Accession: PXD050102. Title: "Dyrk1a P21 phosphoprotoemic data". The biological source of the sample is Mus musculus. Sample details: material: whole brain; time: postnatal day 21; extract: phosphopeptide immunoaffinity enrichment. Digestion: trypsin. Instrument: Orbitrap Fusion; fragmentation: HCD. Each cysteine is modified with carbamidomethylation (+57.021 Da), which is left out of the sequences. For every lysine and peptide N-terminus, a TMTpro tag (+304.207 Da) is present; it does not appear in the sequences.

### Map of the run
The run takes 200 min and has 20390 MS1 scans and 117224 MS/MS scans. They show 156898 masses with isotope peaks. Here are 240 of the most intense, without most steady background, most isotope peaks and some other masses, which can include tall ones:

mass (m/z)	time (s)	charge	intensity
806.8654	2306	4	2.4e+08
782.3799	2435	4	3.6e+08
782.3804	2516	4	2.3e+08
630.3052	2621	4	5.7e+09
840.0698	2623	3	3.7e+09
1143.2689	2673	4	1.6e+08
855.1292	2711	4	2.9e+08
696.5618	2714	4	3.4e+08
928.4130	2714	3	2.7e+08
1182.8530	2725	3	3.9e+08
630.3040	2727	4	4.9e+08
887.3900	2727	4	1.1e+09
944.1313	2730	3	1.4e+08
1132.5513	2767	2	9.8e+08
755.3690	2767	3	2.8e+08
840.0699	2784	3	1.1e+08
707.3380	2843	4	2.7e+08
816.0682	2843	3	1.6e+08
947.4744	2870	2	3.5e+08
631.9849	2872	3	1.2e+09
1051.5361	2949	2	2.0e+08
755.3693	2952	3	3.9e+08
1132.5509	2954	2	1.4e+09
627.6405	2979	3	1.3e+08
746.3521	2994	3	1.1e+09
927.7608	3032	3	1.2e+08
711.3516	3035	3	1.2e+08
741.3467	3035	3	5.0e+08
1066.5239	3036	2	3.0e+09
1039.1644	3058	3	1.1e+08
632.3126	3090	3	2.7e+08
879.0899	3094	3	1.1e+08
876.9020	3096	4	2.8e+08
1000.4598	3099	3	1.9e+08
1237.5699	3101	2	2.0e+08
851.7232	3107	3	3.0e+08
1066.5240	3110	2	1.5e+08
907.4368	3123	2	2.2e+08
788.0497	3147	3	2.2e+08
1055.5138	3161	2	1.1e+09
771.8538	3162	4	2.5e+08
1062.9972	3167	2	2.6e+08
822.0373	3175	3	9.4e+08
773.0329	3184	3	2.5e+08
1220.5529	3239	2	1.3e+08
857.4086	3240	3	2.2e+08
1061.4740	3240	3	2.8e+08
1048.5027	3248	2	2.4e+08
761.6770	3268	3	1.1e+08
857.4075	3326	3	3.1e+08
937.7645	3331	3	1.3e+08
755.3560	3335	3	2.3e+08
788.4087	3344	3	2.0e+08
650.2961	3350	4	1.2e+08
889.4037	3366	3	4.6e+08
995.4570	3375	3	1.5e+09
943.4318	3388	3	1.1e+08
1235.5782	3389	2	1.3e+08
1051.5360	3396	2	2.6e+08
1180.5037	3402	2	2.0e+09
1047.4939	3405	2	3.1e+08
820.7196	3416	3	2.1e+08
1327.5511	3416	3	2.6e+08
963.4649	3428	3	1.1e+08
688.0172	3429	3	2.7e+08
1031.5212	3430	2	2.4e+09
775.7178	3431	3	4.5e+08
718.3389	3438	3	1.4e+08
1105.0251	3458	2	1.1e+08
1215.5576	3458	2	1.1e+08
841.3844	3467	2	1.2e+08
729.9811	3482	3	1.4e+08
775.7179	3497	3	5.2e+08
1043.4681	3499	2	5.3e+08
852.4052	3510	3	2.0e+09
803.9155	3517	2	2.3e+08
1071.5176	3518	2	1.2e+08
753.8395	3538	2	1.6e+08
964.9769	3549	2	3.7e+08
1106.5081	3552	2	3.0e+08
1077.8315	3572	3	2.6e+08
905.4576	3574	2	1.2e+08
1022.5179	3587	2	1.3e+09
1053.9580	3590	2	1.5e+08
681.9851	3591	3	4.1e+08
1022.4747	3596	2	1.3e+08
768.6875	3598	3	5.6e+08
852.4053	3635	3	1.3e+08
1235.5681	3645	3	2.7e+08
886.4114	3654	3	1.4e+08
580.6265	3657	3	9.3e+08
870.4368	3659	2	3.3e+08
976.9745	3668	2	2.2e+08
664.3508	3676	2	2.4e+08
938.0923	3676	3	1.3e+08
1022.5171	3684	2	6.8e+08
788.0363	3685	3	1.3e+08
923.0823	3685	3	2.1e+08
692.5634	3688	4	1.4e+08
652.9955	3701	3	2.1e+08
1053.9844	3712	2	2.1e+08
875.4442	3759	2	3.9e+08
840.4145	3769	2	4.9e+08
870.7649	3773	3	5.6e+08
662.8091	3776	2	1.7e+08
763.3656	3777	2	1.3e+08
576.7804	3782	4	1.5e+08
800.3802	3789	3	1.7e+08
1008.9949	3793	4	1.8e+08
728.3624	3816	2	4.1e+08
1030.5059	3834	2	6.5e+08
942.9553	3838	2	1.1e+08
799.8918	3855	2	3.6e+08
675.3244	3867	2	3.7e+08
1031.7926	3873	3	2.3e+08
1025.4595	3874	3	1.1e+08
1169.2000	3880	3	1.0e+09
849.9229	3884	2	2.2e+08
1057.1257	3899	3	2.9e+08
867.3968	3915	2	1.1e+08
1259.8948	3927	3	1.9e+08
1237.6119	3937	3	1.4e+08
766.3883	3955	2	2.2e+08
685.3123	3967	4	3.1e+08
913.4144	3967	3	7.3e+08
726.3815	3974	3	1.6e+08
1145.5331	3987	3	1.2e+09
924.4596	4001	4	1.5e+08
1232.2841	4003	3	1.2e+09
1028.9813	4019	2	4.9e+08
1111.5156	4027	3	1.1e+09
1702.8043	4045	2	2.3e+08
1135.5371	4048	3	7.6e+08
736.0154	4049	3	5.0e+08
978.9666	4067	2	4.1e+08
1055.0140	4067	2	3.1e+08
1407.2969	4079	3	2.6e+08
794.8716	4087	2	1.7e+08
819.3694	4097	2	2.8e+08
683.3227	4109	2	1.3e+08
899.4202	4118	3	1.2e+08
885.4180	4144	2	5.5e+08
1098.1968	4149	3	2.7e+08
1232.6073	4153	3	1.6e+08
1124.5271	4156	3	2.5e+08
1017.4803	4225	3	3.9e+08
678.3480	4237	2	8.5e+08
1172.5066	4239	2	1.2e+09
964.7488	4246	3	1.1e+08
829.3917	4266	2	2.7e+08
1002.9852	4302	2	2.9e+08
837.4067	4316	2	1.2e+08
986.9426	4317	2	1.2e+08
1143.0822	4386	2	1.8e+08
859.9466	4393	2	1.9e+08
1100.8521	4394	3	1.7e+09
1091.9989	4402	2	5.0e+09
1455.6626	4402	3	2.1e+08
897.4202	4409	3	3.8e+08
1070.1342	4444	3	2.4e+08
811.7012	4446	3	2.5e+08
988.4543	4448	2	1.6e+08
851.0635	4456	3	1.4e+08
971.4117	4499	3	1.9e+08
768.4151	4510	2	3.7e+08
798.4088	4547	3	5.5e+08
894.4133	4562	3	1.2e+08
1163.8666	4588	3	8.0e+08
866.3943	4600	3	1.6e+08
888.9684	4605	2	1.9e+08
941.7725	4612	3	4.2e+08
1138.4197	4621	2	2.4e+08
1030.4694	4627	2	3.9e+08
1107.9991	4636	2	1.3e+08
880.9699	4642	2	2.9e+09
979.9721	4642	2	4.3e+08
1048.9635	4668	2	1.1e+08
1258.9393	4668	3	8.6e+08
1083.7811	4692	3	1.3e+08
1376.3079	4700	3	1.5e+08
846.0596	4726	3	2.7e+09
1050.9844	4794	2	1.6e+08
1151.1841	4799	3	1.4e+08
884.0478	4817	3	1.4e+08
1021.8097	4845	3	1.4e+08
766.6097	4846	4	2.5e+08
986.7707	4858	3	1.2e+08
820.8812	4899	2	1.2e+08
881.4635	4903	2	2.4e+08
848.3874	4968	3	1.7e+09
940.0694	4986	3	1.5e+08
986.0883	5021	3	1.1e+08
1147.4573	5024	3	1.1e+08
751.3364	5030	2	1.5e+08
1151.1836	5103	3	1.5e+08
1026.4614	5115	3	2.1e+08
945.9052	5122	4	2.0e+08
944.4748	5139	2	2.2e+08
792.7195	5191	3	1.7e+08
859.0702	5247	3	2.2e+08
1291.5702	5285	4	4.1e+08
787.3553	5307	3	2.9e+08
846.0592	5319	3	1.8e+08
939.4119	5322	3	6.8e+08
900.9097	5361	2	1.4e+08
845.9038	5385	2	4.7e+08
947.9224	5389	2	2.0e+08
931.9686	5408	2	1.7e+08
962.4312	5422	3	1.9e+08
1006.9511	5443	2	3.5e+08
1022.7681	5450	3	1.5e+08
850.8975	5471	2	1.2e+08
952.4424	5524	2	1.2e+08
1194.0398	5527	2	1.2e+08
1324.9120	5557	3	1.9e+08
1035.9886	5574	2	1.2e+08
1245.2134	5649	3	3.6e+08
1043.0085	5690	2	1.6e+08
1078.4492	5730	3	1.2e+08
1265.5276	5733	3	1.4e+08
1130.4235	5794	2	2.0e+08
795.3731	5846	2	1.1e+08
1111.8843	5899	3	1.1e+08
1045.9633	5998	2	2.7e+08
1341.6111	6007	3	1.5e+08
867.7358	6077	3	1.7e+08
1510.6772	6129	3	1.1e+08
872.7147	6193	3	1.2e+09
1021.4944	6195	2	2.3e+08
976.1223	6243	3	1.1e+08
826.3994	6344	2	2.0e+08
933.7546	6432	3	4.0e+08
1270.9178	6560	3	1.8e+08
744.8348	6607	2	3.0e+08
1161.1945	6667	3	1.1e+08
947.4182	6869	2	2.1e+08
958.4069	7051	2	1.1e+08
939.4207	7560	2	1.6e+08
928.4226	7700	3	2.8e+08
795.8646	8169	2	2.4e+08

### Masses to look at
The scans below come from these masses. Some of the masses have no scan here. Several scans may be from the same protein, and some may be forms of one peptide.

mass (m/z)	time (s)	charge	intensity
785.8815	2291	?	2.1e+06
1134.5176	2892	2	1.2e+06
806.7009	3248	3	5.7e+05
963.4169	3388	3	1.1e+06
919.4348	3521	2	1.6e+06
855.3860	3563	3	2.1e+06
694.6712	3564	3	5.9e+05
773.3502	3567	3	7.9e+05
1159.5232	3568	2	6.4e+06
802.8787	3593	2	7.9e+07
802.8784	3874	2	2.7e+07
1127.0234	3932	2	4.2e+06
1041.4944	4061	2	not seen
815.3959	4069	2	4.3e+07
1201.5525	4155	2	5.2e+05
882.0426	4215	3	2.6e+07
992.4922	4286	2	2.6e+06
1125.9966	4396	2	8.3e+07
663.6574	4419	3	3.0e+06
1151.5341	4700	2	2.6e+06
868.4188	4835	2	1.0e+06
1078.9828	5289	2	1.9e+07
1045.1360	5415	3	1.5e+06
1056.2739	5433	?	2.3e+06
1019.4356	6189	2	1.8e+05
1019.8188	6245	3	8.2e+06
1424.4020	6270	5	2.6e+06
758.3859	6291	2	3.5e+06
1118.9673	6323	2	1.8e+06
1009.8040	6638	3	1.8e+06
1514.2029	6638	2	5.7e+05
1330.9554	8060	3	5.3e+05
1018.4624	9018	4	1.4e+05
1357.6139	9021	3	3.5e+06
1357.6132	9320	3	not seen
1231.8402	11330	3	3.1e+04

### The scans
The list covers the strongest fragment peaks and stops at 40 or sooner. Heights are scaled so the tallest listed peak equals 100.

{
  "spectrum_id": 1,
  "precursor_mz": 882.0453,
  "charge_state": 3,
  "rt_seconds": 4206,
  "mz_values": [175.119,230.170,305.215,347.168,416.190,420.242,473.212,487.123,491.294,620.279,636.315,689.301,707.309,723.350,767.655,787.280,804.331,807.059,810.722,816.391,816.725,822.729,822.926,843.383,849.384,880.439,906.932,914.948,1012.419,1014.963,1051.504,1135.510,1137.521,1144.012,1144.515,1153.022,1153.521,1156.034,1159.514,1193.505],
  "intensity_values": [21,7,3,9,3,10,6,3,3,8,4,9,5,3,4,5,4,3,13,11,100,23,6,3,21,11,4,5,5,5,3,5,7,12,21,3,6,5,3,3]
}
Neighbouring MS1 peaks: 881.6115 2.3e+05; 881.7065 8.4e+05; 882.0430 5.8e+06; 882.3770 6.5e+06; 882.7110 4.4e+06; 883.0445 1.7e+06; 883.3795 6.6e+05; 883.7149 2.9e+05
Annotated peaks: 175.119 y1 +R, 347.168 y3 +GD, 420.242 b1 +D, 636.315 b3 +SE, 723.350 b4 +S, 1012.419 b6 +CE, 822.926 b9++ +SLK, 880.439 b10++ +D, 416.190 y4-H3PO4, 473.212 y5-H3PO4, 620.279 y6-H3PO4, 787.280 y7-H3PO4, 914.948 b11-H3PO4++, 849.384 parent-H3PO4+++, 487.123 int DS(ph)FG, 305.215 intact tag
Candidate: DSESCESLKDS(ph)FGS(ph)GDR, probability 0.98
Protein: Phospholipid phosphatase-related protein type 4 (Plppr4, Q7TME0)

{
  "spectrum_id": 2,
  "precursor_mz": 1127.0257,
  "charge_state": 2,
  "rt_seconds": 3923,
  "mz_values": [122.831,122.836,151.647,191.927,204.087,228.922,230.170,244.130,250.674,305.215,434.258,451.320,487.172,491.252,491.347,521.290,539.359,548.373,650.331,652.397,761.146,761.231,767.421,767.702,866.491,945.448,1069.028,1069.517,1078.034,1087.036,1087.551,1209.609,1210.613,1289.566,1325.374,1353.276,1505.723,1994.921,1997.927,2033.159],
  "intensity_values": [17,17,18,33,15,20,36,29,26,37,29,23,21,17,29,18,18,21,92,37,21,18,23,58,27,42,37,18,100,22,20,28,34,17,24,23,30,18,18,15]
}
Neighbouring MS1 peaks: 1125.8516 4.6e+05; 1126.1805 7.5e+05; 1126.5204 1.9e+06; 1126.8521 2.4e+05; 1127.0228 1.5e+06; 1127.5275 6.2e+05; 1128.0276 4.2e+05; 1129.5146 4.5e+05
Annotated peaks: 451.320 y1 +K, 652.397 y3 +NS, 767.421 y4 +D, 866.491 y5 +V, 1209.609 y8 +PMD, 434.258 b1 +E, 521.290 b2 +S, 650.331 b3 +E, 945.448 b6-H3PO4, 305.215 intact tag, 1210.613 y8 M+1
Candidate: ESEPES(ph)PMDVDNSK at M+1, probability 0.99
Protein: Poly(ADP-ribose) glycohydrolase (Parg, O88622)

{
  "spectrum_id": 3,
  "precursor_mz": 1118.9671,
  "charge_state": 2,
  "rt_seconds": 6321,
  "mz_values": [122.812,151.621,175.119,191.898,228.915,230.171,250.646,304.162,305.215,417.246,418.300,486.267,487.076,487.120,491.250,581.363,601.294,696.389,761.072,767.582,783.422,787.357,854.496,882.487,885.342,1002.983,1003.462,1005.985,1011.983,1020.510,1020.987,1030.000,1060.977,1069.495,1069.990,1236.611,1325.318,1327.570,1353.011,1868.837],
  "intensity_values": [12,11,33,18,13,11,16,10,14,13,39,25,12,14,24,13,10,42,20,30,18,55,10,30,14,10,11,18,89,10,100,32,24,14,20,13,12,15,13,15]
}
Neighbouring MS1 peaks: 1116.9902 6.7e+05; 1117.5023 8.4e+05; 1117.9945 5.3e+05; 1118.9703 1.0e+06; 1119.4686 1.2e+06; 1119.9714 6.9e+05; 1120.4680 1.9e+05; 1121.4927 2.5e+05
Annotated peaks: 175.119 y1 +R, 304.162 y2 +E, 417.246 y3 +L, 885.342 y7, 418.300 b1 +L, 581.363 b2 +Y, 696.389 b3 +D, 783.422 b4 +S, 882.487 b5 +V, 486.267 y4-H3PO4, 601.294 y5-H3PO4, 787.357 y7-H3PO4, 854.496 a5, 305.215 intact tag
Candidate: LYDSVSS(ph)TDGEDS(ph)LER, probability 0.50; else LYDSVS(ph)STDGEDS(ph)LER, probability 0.40; else LYDSVSST(ph)DGEDS(ph)LER, probability 0.05
Protein: Neurabin-1 (Ppp1r9a, Q7TN74)

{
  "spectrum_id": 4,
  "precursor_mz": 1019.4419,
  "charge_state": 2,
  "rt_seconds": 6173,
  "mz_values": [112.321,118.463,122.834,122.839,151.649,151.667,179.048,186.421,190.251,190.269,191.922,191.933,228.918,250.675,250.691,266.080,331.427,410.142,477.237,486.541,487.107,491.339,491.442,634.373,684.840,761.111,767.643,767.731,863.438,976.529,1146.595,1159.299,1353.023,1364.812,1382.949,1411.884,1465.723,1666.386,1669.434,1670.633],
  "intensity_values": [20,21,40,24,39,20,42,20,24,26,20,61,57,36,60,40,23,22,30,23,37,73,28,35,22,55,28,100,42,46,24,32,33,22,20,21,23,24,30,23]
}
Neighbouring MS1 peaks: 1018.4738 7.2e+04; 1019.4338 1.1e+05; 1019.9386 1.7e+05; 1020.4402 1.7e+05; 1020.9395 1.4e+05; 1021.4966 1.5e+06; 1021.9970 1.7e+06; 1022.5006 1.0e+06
Annotated peaks: 179.048 y1 +C, 266.080 y2 +S, 634.373 b3 +DLT, 863.438 b6 +GGD, 976.529 b7 +L, 1146.595 b9-H3PO4
Candidate: DLTGGDLTS(ph)PDASASSC, probability 0.80; else DLTGGDLT(ph)SPDASASSC, probability 0.05
Protein: Neurabin-1 (Ppp1r9a, Q7TN74)

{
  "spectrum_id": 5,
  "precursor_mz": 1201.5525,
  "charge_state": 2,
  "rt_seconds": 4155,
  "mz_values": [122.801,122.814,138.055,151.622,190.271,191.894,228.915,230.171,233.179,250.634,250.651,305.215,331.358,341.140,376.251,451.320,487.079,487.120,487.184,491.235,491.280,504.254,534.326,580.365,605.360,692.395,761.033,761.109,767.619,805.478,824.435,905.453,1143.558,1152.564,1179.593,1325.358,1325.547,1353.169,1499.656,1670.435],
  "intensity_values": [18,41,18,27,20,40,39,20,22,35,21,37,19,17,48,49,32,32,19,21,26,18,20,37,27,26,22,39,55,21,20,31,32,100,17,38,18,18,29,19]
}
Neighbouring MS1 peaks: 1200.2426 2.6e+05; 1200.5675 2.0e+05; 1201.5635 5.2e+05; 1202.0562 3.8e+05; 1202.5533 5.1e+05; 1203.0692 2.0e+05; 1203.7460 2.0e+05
Annotated peaks: 451.320 y1 +K, 580.365 y2 +E, 824.435 y4 +ED, 376.251 b1 +A, 534.326 b3 +AS, 605.360 b4 +A, 692.395 b5 +S, 805.478 b6 +I, 1499.656 y11-H3PO4, 1179.593 b10-H3PO4, 1152.564 parent-H3PO4++, 305.215 intact tag
Candidate: AASASISSMS(ph)EGDEDEK, probability 0.40; else AASASISS(ph)MSEGDEDEK, probability 0.30; else AASASIS(ph)SMSEGDEDEK, probability 0.30
Protein: Choline-phosphate cytidylyltransferase B (Pcyt1b, Q811Q9)

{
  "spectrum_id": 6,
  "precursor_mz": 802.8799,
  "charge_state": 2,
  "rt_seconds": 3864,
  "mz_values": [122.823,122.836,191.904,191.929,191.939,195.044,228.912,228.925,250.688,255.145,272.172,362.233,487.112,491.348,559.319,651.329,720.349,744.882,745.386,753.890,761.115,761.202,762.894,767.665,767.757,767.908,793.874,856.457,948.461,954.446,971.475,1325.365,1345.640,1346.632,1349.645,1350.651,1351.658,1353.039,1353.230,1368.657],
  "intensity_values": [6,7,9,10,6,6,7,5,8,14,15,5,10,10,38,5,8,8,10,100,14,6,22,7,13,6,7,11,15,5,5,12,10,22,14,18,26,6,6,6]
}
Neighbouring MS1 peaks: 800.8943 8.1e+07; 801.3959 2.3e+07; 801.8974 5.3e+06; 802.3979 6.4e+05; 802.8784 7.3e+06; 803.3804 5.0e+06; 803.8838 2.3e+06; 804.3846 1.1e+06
Annotated peaks: 272.172 y2 +PR, 559.319 y5 +SLS, 954.446 y8 +S(ph)LD, 362.233 b1 +G, 651.329 b4 +SSD, 255.145 y2-NH3, 856.457 y8-H3PO4, 971.475 y9-H3PO4, 720.349 b5-H3PO4, 948.461 b7-H3PO4, 753.890 parent-H3PO4++, 793.874 parent-H2O++
Candidate: GSSDS(ph)LDSLSPR, probability 0.99
Protein: Neurabin-1 (Ppp1r9a, Q7TN74)

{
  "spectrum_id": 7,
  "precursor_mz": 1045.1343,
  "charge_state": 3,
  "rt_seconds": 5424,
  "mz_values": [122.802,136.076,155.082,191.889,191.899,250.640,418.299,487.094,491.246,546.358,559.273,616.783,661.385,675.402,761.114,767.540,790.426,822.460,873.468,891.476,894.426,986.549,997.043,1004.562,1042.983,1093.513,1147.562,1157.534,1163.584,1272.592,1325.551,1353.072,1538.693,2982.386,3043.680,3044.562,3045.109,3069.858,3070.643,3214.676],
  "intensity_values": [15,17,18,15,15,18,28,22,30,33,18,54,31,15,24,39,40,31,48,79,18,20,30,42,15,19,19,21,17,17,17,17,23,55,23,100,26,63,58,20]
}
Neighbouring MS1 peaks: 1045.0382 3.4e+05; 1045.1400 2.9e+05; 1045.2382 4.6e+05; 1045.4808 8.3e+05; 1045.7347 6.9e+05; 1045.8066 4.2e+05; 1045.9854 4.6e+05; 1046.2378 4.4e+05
Annotated peaks: 1147.562 y7, 546.358 b3 +AGL, 675.402 b4 +E, 790.426 b5 +D
Candidate: AGLEDS(ph)EEDVEEAEVEAEDKDH, probability 0.60
Protein: Tubulin beta-1 chain (Tubb1, A2AQ07), if the peptide is right

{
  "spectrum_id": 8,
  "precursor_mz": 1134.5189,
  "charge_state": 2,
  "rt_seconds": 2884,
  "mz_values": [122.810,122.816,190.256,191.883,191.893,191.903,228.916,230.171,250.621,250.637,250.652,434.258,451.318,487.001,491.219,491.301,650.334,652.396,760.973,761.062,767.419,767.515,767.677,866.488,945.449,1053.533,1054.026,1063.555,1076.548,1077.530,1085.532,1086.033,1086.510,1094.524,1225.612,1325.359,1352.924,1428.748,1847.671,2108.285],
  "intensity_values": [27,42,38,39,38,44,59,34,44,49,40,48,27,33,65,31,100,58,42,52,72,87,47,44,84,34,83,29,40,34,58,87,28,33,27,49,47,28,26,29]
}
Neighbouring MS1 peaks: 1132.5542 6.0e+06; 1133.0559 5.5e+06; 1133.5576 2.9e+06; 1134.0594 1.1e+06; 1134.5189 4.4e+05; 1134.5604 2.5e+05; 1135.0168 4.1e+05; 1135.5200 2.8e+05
Annotated peaks: 451.318 y1 +K, 652.396 y3 +NS, 767.419 y4 +D, 866.488 y5 +V, 1225.612 y8 +PM(ox)D, 434.258 b1 +E, 650.334 b3 +SE, 945.449 b6-H3PO4, 1085.532 parent-H3PO4++, 1086.033 parent-H3PO4++ M+1
Candidate: ESEPES(ph)PM(ox)DVDNSK, probability 0.99
Protein: Poly(ADP-ribose) glycohydrolase (Parg, O88622)

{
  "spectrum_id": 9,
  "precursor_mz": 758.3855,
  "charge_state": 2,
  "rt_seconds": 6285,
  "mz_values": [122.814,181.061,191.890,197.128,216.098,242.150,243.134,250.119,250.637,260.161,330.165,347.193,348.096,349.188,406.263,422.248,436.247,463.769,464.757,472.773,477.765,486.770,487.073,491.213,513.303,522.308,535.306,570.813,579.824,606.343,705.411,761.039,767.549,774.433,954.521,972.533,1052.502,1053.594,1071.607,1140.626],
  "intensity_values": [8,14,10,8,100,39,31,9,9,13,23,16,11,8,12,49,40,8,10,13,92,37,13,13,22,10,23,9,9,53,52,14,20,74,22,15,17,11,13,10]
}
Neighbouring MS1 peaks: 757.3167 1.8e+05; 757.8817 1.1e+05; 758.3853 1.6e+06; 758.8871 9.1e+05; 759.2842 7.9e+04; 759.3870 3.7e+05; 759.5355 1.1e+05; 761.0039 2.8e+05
Annotated peaks: 260.161 y2 +QL, 347.193 y3 +S, 406.263 b1 +T, 535.306 b2 +E, 606.343 b3 +A, 705.411 b4 +V, 242.150 y2-H2O, 243.134 y2-NH3, 330.165 y3-NH3, 774.433 b5-H3PO4, 972.533 b7-H3PO4, 1052.502 b7-H2O, 1071.607 b8-H3PO4
Candidate: TEAVS(ph)PTVSQL, probability 0.99
Protein: Neurabin-1 (Ppp1r9a, Q7TN74)

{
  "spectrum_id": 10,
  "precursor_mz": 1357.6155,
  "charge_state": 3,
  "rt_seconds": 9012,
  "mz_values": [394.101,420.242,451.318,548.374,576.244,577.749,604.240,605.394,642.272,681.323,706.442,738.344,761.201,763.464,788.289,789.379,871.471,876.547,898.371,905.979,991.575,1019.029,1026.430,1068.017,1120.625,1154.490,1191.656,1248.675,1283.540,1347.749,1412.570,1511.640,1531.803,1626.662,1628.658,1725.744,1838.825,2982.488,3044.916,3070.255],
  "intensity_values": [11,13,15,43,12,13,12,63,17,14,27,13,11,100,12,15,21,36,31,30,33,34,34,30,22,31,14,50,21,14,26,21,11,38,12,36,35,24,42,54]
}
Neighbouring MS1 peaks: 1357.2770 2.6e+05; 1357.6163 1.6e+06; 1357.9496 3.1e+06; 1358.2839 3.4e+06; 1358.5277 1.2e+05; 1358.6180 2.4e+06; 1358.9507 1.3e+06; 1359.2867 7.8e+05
Annotated peaks: 451.318 y1 +K, 548.374 y2 +P, 605.394 y3 +G, 706.442 y4 +T, 763.464 y5 +G, 876.547 y6 +I, 991.575 y7 +D, 1120.625 y8 +E, 1191.656 y9 +A, 1248.675 y10 +G, 1347.749 y11 +V, 420.242 b1 +D, 681.323 b3 +CT, 738.344 b4 +G, 898.371 b5 +C, 1026.430 b6 +Q, 1154.490 b7 +Q, 1283.540 b8 +E, 1412.570 b9 +E, 1511.640 b10 +V, 1626.662 b11 +D, 1725.744 b12 +V, 1838.825 b13 +L, 1531.803 y13-H3PO4, 871.471 y15-H3PO4++, 1068.017 y18-H3PO4++, 394.101 int PES(ph), 604.240 int PES(ph)PL
Candidate: DCTGCQQEEVDVLPES(ph)PLS(ph)DVGAEDIGTGPK, probability 0.99
Protein: Poly(ADP-ribose) glycohydrolase (Parg, O88622)

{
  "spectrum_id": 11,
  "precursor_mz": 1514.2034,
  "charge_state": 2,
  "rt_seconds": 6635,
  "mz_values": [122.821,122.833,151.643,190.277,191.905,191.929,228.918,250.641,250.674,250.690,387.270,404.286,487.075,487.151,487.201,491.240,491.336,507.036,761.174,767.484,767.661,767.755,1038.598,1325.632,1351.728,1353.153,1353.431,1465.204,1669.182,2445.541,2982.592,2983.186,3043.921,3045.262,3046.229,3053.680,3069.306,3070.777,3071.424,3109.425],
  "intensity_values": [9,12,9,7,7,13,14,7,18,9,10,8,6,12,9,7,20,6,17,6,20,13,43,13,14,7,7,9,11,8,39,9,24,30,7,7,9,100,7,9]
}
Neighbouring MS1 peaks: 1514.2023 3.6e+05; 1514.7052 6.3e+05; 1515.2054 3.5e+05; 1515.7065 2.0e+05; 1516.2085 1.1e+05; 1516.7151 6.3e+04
Annotated peaks: 387.270 y3 +LVR, 1038.598 y9, 1351.728 y12 +PSE, 404.286 b1 +V, 1465.204 parent-H3PO4++
Candidate: VDENENCSSLGS(ph)PSEPPQTLDLVR, probability 0.35; else VDENENCS(ph)SLGSPSEPPQTLDLVR, probability 0.10; else VDENENCSS(ph)LGSPSEPPQTLDLVR, probability 0.10
Protein: Regulation of nuclear pre-mRNA domain-containing protein 1A (Rprd1a, Q8VDS4), if the peptide is right

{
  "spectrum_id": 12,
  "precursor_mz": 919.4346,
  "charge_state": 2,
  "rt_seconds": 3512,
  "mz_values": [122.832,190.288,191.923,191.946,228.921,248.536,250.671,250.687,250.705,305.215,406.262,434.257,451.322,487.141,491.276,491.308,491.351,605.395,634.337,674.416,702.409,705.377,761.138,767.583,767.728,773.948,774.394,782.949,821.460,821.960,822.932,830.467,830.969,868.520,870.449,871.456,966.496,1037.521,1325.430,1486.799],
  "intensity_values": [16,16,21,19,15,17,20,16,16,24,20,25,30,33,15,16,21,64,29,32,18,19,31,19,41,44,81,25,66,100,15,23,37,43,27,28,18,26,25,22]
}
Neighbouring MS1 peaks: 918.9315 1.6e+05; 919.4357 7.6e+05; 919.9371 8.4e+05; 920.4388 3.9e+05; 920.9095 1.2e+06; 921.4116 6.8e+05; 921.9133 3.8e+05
Annotated peaks: 451.322 y1 +K, 605.395 y3 +PG, 966.496 y6 +PPS(ph), 434.257 b1 +E, 634.337 b3 +AE, 705.377 b4 +A, 674.416 y4-H3PO4, 868.520 y6-H3PO4, 774.394 b5-H3PO4, 871.456 b6-H3PO4, 406.262 a1, 870.449 parent-H3PO4++, 305.215 intact tag
Candidate: EAEAS(ph)PPS(ph)PGK, probability 0.99
Protein: Forkhead box protein L2 (Foxl2, O88470)

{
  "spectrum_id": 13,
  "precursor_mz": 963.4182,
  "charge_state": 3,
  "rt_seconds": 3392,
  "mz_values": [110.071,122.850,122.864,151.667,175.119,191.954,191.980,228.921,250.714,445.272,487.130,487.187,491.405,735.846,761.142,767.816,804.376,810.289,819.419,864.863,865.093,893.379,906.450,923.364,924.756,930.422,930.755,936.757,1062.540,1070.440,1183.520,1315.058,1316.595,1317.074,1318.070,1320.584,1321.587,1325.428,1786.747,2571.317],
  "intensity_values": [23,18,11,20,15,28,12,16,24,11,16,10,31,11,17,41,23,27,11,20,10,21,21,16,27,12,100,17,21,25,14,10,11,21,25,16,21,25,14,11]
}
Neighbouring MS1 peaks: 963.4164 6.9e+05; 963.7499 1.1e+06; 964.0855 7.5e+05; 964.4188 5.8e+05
Annotated peaks: 175.119 y1 +R, 810.289 y6, 923.364 y7 +I, 1070.440 y8 +F, 1183.520 y9 +L, 1320.584 y10 +H, 819.419 b5, 906.450 b6 +S, 1062.540 b8 +VG, 864.863 y14-H3PO4++, 893.379 y15-H3PO4++, 735.846 b12-H3PO4++, 804.376 b13-H3PO4++, 930.755 parent-H3PO4+++, 110.071 immonium H, 1321.587 y10 M+1
Candidate: GEAEQSVGHS(ph)SDHLFICEECGR, probability 0.55; else GEAEQSVGHSS(ph)DHLFICEECGR, probability 0.35
Protein: Protein sprouty homolog 3 (Spry3, Q3UUD2)

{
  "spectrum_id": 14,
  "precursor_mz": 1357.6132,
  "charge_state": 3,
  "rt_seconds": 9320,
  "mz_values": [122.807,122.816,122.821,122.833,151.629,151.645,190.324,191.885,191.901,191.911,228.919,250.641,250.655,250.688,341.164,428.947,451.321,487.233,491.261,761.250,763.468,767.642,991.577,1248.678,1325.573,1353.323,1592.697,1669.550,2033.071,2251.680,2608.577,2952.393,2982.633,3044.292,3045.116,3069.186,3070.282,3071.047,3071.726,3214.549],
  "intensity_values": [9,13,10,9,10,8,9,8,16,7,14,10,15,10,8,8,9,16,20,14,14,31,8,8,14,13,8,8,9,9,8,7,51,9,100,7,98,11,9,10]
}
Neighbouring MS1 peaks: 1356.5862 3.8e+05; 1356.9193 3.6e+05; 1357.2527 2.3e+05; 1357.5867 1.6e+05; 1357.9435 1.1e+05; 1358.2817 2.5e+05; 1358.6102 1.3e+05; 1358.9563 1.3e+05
Annotated peaks: 451.321 y1 +K, 763.468 y5, 991.577 y7 +DI, 1248.678 y10 +GAE
Candidate: DCT(ph)GCQQEEVDVLPES(ph)PLSDVGAEDIGTGPK, probability 0.35; else DCTGCQQEEVDVLPES(ph)PLS(ph)DVGAEDIGTGPK, probability 0.20; else DCT(ph)GCQQEEVDVLPESPLS(ph)DVGAEDIGTGPK, probability 0.10
Protein: Poly(ADP-ribose) glycohydrolase (Parg, O88622), if the peptide is right

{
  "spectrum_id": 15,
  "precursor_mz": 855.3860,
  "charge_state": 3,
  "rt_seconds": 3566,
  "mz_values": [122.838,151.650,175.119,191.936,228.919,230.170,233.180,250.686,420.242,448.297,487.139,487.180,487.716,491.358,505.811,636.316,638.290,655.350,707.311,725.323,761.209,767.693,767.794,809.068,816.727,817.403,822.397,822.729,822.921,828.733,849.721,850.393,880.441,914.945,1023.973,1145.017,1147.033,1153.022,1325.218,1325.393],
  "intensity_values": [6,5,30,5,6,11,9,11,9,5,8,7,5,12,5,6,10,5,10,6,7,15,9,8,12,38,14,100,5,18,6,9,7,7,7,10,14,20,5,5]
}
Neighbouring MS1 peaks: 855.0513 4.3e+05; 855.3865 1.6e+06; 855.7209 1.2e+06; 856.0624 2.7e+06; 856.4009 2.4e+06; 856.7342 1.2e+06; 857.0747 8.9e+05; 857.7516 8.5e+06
Compared with scan 1, this peptide measures about 79.98 Da lighter. Recurring here: scan 1's b1, b3, b9++, b10++ and y1.
Annotated peaks: 175.119 y1 +R, 638.290 y6, 420.242 b1 +D, 636.316 b3 +SE, 822.921 b9++, 880.441 b10++ +D, 707.311 y7-H3PO4, 1023.973 y16-H3PO4++, 914.945 b11-H3PO4++, 822.729 parent-H3PO4+++, 849.721 parent-NH3+++
Candidate: DSESCESLKDS(ph)FGSGDR, probability 0.60; else DSES(ph)CESLKDSFGSGDR, probability 0.15; else DSESCES(ph)LKDSFGSGDR, probability 0.10
Protein: Phospholipid phosphatase-related protein type 4 (Plppr4, Q7TME0)

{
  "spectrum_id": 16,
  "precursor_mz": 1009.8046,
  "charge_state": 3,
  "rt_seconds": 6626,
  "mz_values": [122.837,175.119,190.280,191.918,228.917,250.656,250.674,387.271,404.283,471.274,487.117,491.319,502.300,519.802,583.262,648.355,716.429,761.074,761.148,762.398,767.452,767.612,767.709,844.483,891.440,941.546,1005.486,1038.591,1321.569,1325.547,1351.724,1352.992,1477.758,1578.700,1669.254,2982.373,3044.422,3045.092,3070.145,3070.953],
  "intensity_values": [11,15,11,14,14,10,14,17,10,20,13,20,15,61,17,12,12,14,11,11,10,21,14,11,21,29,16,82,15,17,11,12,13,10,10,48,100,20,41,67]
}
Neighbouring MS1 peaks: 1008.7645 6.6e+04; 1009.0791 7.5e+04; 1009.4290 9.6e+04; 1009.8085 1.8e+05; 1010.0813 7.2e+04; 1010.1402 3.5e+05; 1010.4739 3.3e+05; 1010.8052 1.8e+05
Annotated peaks: 175.119 y1 +R, 387.271 y3 +LV, 502.300 y4 +D, 716.429 y6 +TL, 844.483 y7 +Q, 941.546 y8 +P, 471.274 y8++, 1038.591 y9 +P, 519.802 y9++, 1351.724 y12 +PSE, 404.283 b1 +V, 648.355 b3 +DE, 762.398 b4 +N, 891.440 b5 +E, 1005.486 b6 +N, 1477.758 y14-H3PO4, 1321.569 b9-H2O, 1578.700 b12-H3PO4, 491.319 a2
Candidate: VDENENCSSLGS(ph)PSEPPQTLDLVR, probability 0.90
Protein: Regulation of nuclear pre-mRNA domain-containing protein 1A (Rprd1a, Q8VDS4)

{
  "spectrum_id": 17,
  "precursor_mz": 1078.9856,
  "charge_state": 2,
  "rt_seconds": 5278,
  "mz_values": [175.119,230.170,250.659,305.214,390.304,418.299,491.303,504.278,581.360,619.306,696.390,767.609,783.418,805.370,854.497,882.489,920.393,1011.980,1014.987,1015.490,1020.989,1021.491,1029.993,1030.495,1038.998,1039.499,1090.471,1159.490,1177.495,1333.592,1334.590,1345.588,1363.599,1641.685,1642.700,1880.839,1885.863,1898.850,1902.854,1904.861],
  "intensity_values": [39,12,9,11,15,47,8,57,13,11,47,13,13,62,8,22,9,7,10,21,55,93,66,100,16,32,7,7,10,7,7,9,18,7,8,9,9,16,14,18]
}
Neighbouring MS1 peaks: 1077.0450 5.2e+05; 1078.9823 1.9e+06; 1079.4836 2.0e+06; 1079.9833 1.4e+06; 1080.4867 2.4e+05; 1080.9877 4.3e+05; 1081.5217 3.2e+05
Annotated peaks: 175.119 y1 +R, 504.278 y4 +SLE, 619.306 y5 +D, 805.370 y7 +GE, 920.393 y8 +D, 418.299 b1 +L, 581.360 b2 +Y, 696.390 b3 +D, 783.418 b4 +S, 882.489 b5 +V, 1090.471 y10-H3PO4, 1177.495 y11-H3PO4, 1363.599 y13-H3PO4, 1641.685 y15-H3PO4, 1334.590 b9-H2O, 390.304 a1, 854.497 a5, 1029.993 parent-H3PO4++, 305.214 intact tag, 1030.495 parent-H3PO4++ M+1, 1642.700 y15-H3PO4 M+1
Candidate: LYDSVSS(ph)TDGEDSLER, probability 0.55; else LYDSVS(ph)STDGEDSLER, probability 0.20; else LYDSVSST(ph)DGEDSLER, probability 0.20
Protein: Neurabin-1 (Ppp1r9a, Q7TN74)

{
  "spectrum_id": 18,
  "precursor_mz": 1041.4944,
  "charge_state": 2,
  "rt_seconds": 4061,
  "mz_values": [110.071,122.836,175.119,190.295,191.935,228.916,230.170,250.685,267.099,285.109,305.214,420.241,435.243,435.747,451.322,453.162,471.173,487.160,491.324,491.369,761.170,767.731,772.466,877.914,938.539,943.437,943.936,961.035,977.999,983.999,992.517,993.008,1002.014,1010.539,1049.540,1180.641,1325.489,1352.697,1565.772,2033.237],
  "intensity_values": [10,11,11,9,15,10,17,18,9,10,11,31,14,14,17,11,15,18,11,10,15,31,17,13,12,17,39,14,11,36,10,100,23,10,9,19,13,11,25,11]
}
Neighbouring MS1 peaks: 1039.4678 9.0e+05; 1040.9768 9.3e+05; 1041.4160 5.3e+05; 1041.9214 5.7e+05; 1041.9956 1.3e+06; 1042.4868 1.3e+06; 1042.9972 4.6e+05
Annotated peaks: 175.119 y1 +R, 1010.539 y9, 1180.641 y11 +GI, 1352.697 y13 +GD, 1565.772 y16-H3PO4, 992.517 parent-H3PO4++, 110.071 immonium H, 305.214 intact tag
Candidate: NGSS(ph)GDGIAHTEGILNR, probability 0.50; else NGS(ph)SGDGIAHTEGILNR, probability 0.40
Protein: Phospholipid phosphatase-related protein type 4 (Plppr4, Q7TME0)

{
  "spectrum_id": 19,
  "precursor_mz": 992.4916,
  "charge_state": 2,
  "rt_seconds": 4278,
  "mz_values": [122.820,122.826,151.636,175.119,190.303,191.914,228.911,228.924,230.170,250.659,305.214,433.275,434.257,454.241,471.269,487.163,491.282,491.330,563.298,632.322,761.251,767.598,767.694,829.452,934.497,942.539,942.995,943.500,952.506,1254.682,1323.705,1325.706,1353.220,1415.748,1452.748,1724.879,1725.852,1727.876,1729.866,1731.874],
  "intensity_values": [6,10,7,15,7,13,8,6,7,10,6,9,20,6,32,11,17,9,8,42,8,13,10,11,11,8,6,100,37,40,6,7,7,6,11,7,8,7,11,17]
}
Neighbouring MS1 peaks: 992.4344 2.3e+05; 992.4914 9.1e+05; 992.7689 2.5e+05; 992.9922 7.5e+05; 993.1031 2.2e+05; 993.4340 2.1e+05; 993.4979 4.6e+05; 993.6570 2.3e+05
Annotated peaks: 175.119 y1 +R, 471.269 y4 +PAQ, 829.452 y8, 942.539 y9 +L, 1254.682 y12 +PSQ, 434.257 b1 +E, 563.298 b2 +E, 454.241 y4-NH3, 1323.705 y13-H3PO4, 1452.748 y14-H3PO4, 632.322 b3-H3PO4, 1415.748 b11-H3PO4, 943.500 parent-H3PO4++, 305.214 intact tag
Candidate: EES(ph)PSQLTSAVPAQR, probability 0.99
Protein: Pleckstrin homology domain containing, family G (with RhoGef domain) member 1 (Plekhg1, A0A5F8MPP0)

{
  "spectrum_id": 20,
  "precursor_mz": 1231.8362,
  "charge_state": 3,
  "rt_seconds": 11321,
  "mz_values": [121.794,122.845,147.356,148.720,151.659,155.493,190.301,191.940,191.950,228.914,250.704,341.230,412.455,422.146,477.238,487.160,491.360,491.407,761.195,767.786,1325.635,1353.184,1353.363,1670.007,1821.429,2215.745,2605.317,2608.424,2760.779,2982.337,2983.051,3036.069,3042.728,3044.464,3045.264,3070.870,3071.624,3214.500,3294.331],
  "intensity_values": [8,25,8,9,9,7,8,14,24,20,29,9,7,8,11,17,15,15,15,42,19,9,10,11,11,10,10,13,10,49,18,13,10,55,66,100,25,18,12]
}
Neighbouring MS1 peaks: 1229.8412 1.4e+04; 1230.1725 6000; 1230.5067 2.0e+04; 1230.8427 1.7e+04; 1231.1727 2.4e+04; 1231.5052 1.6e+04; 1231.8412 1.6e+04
Annotated peaks: no assignments
Candidate: none found

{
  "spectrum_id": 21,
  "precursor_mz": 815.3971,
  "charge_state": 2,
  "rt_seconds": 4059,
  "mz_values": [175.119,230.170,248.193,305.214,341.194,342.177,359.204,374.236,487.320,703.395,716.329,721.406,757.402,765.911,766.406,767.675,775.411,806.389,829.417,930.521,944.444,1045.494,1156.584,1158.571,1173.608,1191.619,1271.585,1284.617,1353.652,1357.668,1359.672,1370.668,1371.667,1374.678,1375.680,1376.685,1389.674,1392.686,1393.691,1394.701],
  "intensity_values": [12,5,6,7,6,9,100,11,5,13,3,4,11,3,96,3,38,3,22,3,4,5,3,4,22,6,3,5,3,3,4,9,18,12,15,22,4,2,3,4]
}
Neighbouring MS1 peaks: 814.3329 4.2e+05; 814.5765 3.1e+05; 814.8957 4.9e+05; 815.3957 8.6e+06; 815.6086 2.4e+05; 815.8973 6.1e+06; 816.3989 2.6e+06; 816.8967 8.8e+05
Annotated peaks: 175.119 y1 +R, 359.204 y3 +PS, 716.329 y6 +NQD, 829.417 y7 +L, 944.444 y8 +D, 1045.494 y9 +T, 1158.571 y10 +L, 1271.585 b8, 341.194 y3-H2O, 342.177 y3-NH3, 487.320 b2-H3PO4, 703.395 b4-H3PO4, 930.521 b6-H3PO4, 1173.608 b8-H3PO4, 766.406 parent-H3PO4++, 806.389 parent-H2O++, 305.214 intact tag
Candidate: S(ph)LTDLNQDPSR, probability 0.99
Protein: Phospholipid phosphatase-related protein type 4 (Plppr4, Q7TME0)

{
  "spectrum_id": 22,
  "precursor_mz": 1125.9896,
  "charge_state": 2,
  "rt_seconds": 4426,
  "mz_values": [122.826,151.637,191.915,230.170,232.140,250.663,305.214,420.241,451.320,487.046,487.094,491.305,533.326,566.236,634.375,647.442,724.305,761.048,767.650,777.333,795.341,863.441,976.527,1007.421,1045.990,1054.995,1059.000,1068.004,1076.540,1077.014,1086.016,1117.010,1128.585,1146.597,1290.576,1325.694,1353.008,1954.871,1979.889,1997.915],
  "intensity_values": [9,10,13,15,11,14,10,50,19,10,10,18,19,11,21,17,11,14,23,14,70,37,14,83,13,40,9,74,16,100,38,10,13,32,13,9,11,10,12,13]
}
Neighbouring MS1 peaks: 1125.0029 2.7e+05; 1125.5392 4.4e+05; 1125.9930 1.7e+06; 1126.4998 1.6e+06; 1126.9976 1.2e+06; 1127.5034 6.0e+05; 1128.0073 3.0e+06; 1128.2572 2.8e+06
Annotated peaks: 232.140 y2 +GR, 566.236 y5 +SSC, 724.305 y7 +SA, 795.341 y8 +A, 1007.421 y10 +PD, 420.241 b1 +D, 533.326 b2 +L, 634.375 b3 +T, 863.441 b6 +GGD, 976.527 b7 +L, 777.333 y8-H2O, 1290.576 y13-H3PO4, 1146.597 b9-H3PO4, 1077.014 parent-H3PO4++, 305.214 intact tag
Candidate: DLTGGDLTS(ph)PDASASSCGR, probability 0.85; else DLTGGDLT(ph)SPDASASSCGR, probability 0.05
Protein: Neurabin-1 (Ppp1r9a, Q7TN74)

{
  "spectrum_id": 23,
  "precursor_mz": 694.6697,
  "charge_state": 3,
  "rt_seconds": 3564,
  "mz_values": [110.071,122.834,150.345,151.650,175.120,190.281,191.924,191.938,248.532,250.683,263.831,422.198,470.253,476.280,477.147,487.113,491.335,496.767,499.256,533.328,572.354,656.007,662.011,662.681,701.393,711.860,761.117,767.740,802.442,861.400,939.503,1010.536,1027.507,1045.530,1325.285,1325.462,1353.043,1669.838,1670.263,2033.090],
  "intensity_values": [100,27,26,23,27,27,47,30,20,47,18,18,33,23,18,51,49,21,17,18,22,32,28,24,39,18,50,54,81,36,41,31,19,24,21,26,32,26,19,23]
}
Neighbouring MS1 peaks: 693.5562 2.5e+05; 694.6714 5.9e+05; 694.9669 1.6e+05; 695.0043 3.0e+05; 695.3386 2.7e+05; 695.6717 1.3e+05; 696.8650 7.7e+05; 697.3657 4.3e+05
Annotated peaks: 175.120 y1 +R, 572.354 y5, 701.393 y6 +E, 802.442 y7 +T, 939.503 y8 +H, 470.253 y8++, 1010.536 y9 +A, 476.280 b2 +NG, 496.767 y9-H2O++, 711.860 y14-NH3++, 861.400 b7-H3PO4, 1045.530 b9-H3PO4, 662.011 parent-H3PO4+++, 110.071 immonium H
Candidate: NGS(ph)SGDGIAHTEGILNR, probability 0.50; else NGSS(ph)GDGIAHTEGILNR, probability 0.45
Protein: Phospholipid phosphatase-related protein type 4 (Plppr4, Q7TME0)

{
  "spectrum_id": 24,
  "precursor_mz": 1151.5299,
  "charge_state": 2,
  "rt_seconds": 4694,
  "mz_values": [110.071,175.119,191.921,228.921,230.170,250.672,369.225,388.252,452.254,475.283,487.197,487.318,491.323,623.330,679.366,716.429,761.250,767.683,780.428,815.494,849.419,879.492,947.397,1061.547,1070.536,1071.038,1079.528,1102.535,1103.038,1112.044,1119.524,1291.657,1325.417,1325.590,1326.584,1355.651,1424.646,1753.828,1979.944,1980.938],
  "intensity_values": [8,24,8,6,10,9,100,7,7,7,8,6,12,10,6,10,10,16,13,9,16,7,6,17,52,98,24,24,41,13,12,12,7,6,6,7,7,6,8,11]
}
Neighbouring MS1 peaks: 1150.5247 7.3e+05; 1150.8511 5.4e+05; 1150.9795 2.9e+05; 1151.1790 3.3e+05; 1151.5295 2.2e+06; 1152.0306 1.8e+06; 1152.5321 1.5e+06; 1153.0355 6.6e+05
Annotated peaks: 175.119 y1 +R, 369.225 y3 +PP, 947.397 y8, 452.254 b1 +M(ox), 780.428 b4 +SLQ, 879.492 b5 +V, 1355.651 b9, 623.330 y6-H3PO4, 849.419 y8-H3PO4, 1325.590 y12-H3PO4, 1424.646 y13-H3PO4, 475.283 b2-CH4SO, 716.429 b4-CH4SO, 815.494 b5-CH4SO, 1291.657 b9-CH4SO, 1102.535 parent-H3PO4++, 1119.524 parent-CH4SO++, 1103.038 parent-H3PO4++ M+1, 1326.584 y12-H3PO4 M+1
Candidate: M(ox)SLQVMDTEPEGQS(ph)PPR, probability 0.99
Protein: Phospholipid phosphatase-related protein type 4 (Plppr4, Q7TME0)

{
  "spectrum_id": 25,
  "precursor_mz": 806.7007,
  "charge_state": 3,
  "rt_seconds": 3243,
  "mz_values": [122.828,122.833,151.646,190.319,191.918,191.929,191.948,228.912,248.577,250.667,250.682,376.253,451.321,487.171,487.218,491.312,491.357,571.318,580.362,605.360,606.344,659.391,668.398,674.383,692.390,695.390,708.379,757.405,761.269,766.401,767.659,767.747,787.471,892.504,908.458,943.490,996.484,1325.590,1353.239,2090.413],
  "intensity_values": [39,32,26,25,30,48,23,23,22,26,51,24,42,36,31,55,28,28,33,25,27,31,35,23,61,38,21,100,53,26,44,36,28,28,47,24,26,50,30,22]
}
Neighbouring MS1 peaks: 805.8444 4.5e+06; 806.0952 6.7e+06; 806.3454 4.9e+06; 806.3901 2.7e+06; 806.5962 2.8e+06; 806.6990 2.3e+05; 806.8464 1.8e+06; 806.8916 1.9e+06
Annotated peaks: 451.321 y1 +K, 580.362 y2 +E, 695.390 y3 +D, 996.484 y6 +GDE, 376.253 b1 +A, 605.360 b4 +ASA, 692.390 b5 +S, 892.504 b7 +IS, 674.383 b5-H2O, 787.471 b6-H2O
Candidate: AASASISS(ph)M(ox)SEGDEDEK, probability 0.55; else AASASISSM(ox)S(ph)EGDEDEK, probability 0.35; else AASASIS(ph)SM(ox)SEGDEDEK, probability 0.05
Protein: Choline-phosphate cytidylyltransferase B (Pcyt1b, Q811Q9)

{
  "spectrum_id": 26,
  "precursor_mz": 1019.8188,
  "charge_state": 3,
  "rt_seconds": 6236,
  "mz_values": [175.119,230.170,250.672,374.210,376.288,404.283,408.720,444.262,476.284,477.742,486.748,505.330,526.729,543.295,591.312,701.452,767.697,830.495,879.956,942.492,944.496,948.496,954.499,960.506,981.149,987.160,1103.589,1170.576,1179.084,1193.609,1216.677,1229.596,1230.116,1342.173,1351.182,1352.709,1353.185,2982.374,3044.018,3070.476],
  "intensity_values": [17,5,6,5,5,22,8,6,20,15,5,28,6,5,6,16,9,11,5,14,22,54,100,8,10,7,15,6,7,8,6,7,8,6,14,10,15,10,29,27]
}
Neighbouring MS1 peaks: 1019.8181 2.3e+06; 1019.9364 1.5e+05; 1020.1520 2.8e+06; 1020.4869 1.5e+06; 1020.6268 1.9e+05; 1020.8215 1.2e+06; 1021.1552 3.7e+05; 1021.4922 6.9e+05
Annotated peaks: 175.119 y1 +R, 476.284 y4 +STL, 591.312 y5 +D, 374.210 y6++ +R, 404.283 b1 +V, 505.330 b2 +T, 701.452 b4 +PV, 830.495 b5 +E, 1103.589 b8 +GSE, 1216.677 b9 +I, 408.720 y7-H3PO4++, 376.288 a1, 987.160 parent-H3PO4+++
Candidate: VTPVEGSEIGSETLSVSS(ph)S(ph)RDSTLR, probability 0.15; else VTPVEGSEIGS(ph)ETLSVSSS(ph)RDSTLR, probability 0.15; else VTPVEGSEIGSETLS(ph)VSSS(ph)RDSTLR, probability 0.10; else VTPVEGSEIGSETLSVS(ph)SS(ph)RDSTLR, probability 0.10
Protein: Phospholipid phosphatase-related protein type 4 (Plppr4, Q7TME0), if the peptide is right

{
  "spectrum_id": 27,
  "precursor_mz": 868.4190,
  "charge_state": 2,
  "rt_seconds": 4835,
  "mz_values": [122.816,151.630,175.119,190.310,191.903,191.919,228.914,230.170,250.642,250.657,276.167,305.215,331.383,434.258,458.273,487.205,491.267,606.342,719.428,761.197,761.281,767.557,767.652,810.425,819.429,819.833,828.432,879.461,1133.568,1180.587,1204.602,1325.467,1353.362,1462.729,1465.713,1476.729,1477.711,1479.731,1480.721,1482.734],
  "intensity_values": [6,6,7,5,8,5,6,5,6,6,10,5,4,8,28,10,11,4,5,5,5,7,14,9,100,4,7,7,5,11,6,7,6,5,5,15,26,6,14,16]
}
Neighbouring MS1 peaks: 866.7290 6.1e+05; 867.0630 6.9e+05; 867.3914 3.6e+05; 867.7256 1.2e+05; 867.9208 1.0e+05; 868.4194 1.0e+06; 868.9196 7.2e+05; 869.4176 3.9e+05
Annotated peaks: 175.119 y1 +R, 276.167 y2 +T, 434.258 b1 +E, 606.342 b3 +AT, 719.428 b4 +L, 879.461 b5 +C, 1180.587 b8 +VSD, 458.273 y4-H3PO4, 1133.568 y10-H3PO4, 1204.602 y11-H3PO4, 819.429 parent-H3PO4++, 305.215 intact tag
Candidate: EATLCVSDLS(ph)TR, probability 0.95
Protein: 5-hydroxytryptamine receptor 2A (Htr2a, P35363)

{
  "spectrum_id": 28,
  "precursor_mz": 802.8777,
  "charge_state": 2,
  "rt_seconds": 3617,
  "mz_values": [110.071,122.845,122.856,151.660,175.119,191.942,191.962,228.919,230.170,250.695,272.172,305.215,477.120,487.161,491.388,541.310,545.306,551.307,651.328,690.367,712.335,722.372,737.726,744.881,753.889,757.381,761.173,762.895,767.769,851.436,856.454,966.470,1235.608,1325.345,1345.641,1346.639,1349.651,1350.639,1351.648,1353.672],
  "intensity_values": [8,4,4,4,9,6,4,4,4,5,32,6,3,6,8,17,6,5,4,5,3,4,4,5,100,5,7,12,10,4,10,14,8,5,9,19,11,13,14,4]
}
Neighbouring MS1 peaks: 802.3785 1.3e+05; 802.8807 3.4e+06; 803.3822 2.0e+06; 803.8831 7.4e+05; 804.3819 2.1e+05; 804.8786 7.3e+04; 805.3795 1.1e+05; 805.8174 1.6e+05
Annotated peaks: 175.119 y1 +R, 272.172 y2 +P, 651.328 b4, 851.436 b6 +SL, 966.470 b7 +D, 541.310 y5-H3PO4, 856.454 y8-H3PO4, 1235.608 b10-H3PO4, 753.889 parent-H3PO4++, 305.215 intact tag
Candidate: GSSDSLDSLS(ph)PR, probability 0.85; else GSSDSLDS(ph)LSPR, probability 0.05
Protein: Neurabin-1 (Ppp1r9a, Q7TN74)

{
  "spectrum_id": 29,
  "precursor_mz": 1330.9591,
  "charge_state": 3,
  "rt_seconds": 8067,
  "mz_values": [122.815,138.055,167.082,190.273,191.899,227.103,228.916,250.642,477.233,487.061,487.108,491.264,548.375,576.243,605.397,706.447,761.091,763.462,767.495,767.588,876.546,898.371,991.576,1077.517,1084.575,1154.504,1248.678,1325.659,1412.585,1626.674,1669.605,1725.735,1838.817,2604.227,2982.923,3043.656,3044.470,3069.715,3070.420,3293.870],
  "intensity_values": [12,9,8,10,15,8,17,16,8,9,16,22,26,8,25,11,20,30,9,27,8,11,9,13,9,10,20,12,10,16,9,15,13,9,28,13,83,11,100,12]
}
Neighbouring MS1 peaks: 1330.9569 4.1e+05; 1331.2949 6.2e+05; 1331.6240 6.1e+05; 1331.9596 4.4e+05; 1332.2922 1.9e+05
Compared with scan 10, the neutral mass is about 79.97 Da lighter. Shared peaks include that scan's b13, y2, y3, y4, y5, y6, y7 and y10.
Annotated peaks: 548.375 y2 +PK, 605.397 y3 +G, 706.447 y4 +T, 763.462 y5 +G, 876.546 y6 +I, 991.576 y7 +D, 1248.678 y10 +GAE, 898.371 b5, 1154.504 b7 +QQ, 1412.585 b9 +EE, 1626.674 b11 +VD, 1725.735 b12 +V, 1838.817 b13 +L, 1084.575 y19-H3PO4++
Candidate: DCTGCQQEEVDVLPES(ph)PLSDVGAEDIGTGPK, probability 0.70; else DCTGCQQEEVDVLPESPLS(ph)DVGAEDIGTGPK, probability 0.15
Protein: Poly(ADP-ribose) glycohydrolase (Parg, O88622)

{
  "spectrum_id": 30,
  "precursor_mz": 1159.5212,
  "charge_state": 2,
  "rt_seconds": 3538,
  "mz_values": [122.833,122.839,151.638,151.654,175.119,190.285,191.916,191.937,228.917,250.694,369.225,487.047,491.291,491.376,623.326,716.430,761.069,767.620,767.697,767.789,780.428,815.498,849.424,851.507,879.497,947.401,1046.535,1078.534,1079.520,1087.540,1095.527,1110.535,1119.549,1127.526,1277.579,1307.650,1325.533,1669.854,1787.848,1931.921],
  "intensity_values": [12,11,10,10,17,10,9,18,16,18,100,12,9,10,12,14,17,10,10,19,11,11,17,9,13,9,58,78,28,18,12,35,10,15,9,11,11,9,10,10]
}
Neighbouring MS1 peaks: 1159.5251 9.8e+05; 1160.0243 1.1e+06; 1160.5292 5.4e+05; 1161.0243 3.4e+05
Compared with scan 24, the neutral mass is about 15.98 Da heavier. Shared peaks include scan 24's b4, b5, y1, y3 and y8.
Annotated peaks: 175.119 y1 +R, 369.225 y3 +PP, 947.401 y8, 780.428 b4, 879.497 b5 +V, 623.326 y6-H3PO4, 849.424 y8-H3PO4, 1079.520 y10-H3PO4, 716.430 b4-CH4SO, 815.498 b5-CH4SO, 1307.650 b9-CH4SO, 1110.535 parent-H3PO4++, 1127.526 parent-CH4SO++
Candidate: M(ox)SLQVM(ox)DTEPEGQS(ph)PPR, probability 0.90
Protein: Phospholipid phosphatase-related protein type 4 (Plppr4, Q7TME0)

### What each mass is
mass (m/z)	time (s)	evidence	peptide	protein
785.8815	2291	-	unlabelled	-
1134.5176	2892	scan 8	ESEPES(ph)PM(ox)DVDNSK	Parg
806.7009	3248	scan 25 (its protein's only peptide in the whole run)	AASASISS(ph)M(ox)SEGDEDEK (site uncertain)	Pcyt1b (rests on one peptide)
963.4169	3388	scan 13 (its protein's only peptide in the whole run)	GEAEQSVGHS(ph)SDHLFICEECGR (site uncertain)	Spry3 (rests on one peptide)
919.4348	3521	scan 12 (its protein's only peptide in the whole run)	EAEAS(ph)PPS(ph)PGK	Foxl2 (rests on one peptide)
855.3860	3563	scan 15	DSESCESLKDS(ph)FGSGDR (site uncertain)	Plppr4
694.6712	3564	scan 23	NGS(ph)SGDGIAHTEGILNR (site uncertain)	Plppr4
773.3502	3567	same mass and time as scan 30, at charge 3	M(ox)SLQVM(ox)DTEPEGQS(ph)PPR	Plppr4
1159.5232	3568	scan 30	M(ox)SLQVM(ox)DTEPEGQS(ph)PPR	Plppr4
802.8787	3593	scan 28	GSSDSLDSLS(ph)PR (site uncertain)	Ppp1r9a
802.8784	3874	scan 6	GSSDS(ph)LDSLSPR	Ppp1r9a
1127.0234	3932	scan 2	ESEPES(ph)PMDVDNSK at M+1	Parg
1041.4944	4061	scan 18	NGSS(ph)GDGIAHTEGILNR (site uncertain)	Plppr4
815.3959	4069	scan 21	S(ph)LTDLNQDPSR	Plppr4
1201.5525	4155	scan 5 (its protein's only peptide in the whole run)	AASASISSMS(ph)EGDEDEK (site uncertain)	Pcyt1b (rests on one peptide)
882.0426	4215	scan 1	DSESCESLKDS(ph)FGS(ph)GDR	Plppr4
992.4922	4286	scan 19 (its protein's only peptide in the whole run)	EES(ph)PSQLTSAVPAQR	Plekhg1 (rests on one peptide)
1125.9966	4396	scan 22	DLTGGDLTS(ph)PDASASSCGR (site uncertain)	Ppp1r9a
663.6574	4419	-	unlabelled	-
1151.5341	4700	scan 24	M(ox)SLQVMDTEPEGQS(ph)PPR	Plppr4
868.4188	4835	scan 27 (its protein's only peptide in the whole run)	EATLCVSDLS(ph)TR	Htr2a (rests on one peptide)
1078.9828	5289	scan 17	LYDSVSS(ph)TDGEDSLER (site uncertain)	Ppp1r9a
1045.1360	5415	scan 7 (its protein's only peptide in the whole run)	AGLEDS(ph)EEDVEEAEVEAEDKDH (uncertain)	Tubb1, if the peptide is right (rests on one peptide)
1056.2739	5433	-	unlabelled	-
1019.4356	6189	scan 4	DLTGGDLTS(ph)PDASASSC (site uncertain)	Ppp1r9a
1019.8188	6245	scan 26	VTPVEGSEIGSETLSVSS(ph)S(ph)RDSTLR (only a guess)	Plppr4, if the peptide is right
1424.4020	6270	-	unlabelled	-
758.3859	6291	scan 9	TEAVS(ph)PTVSQL	Ppp1r9a
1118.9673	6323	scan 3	LYDSVSS(ph)TDGEDS(ph)LER (site uncertain)	Ppp1r9a
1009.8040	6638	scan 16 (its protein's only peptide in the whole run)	VDENENCSSLGS(ph)PSEPPQTLDLVR	Rprd1a (rests on one peptide)
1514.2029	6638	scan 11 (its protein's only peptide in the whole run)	VDENENCSSLGS(ph)PSEPPQTLDLVR (only a guess)	Rprd1a, if the peptide is right (rests on one peptide)
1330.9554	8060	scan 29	DCTGCQQEEVDVLPES(ph)PLSDVGAEDIGTGPK (site uncertain)	Parg
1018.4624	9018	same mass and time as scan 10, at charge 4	DCTGCQQEEVDVLPES(ph)PLS(ph)DVGAEDIGTGPK	Parg
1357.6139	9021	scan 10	DCTGCQQEEVDVLPES(ph)PLS(ph)DVGAEDIGTGPK	Parg
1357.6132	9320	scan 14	DCT(ph)GCQQEEVDVLPES(ph)PLSDVGAEDIGTGPK (only a guess)	Parg, if the peptide is right
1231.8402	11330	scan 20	unlabelled	-

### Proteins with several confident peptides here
- Scans 1, 15, 18, 21, 23, 24 and 30: 4 peptides of Phospholipid phosphatase-related protein type 4 (Plppr4, Q7TME0). These scans cover residues 347-357, 363-379, 461-477 and 672-688 of its 766 residues. Scan 26 may belong here too.
- Scans 2, 8, 10 and 29: 2 peptides of Poly(ADP-ribose) glycohydrolase (Parg, O88622). These scans cover residues 241-271 and 292-305 of its 969 residues. Scan 14 may belong here too.
- Scans 3, 4, 6, 9, 17, 22 and 28: 5 peptides of Neurabin-1 (Ppp1r9a, Q7TN74). These scans cover residues 183-205, 364-382 and 904-919 of its 1095 residues.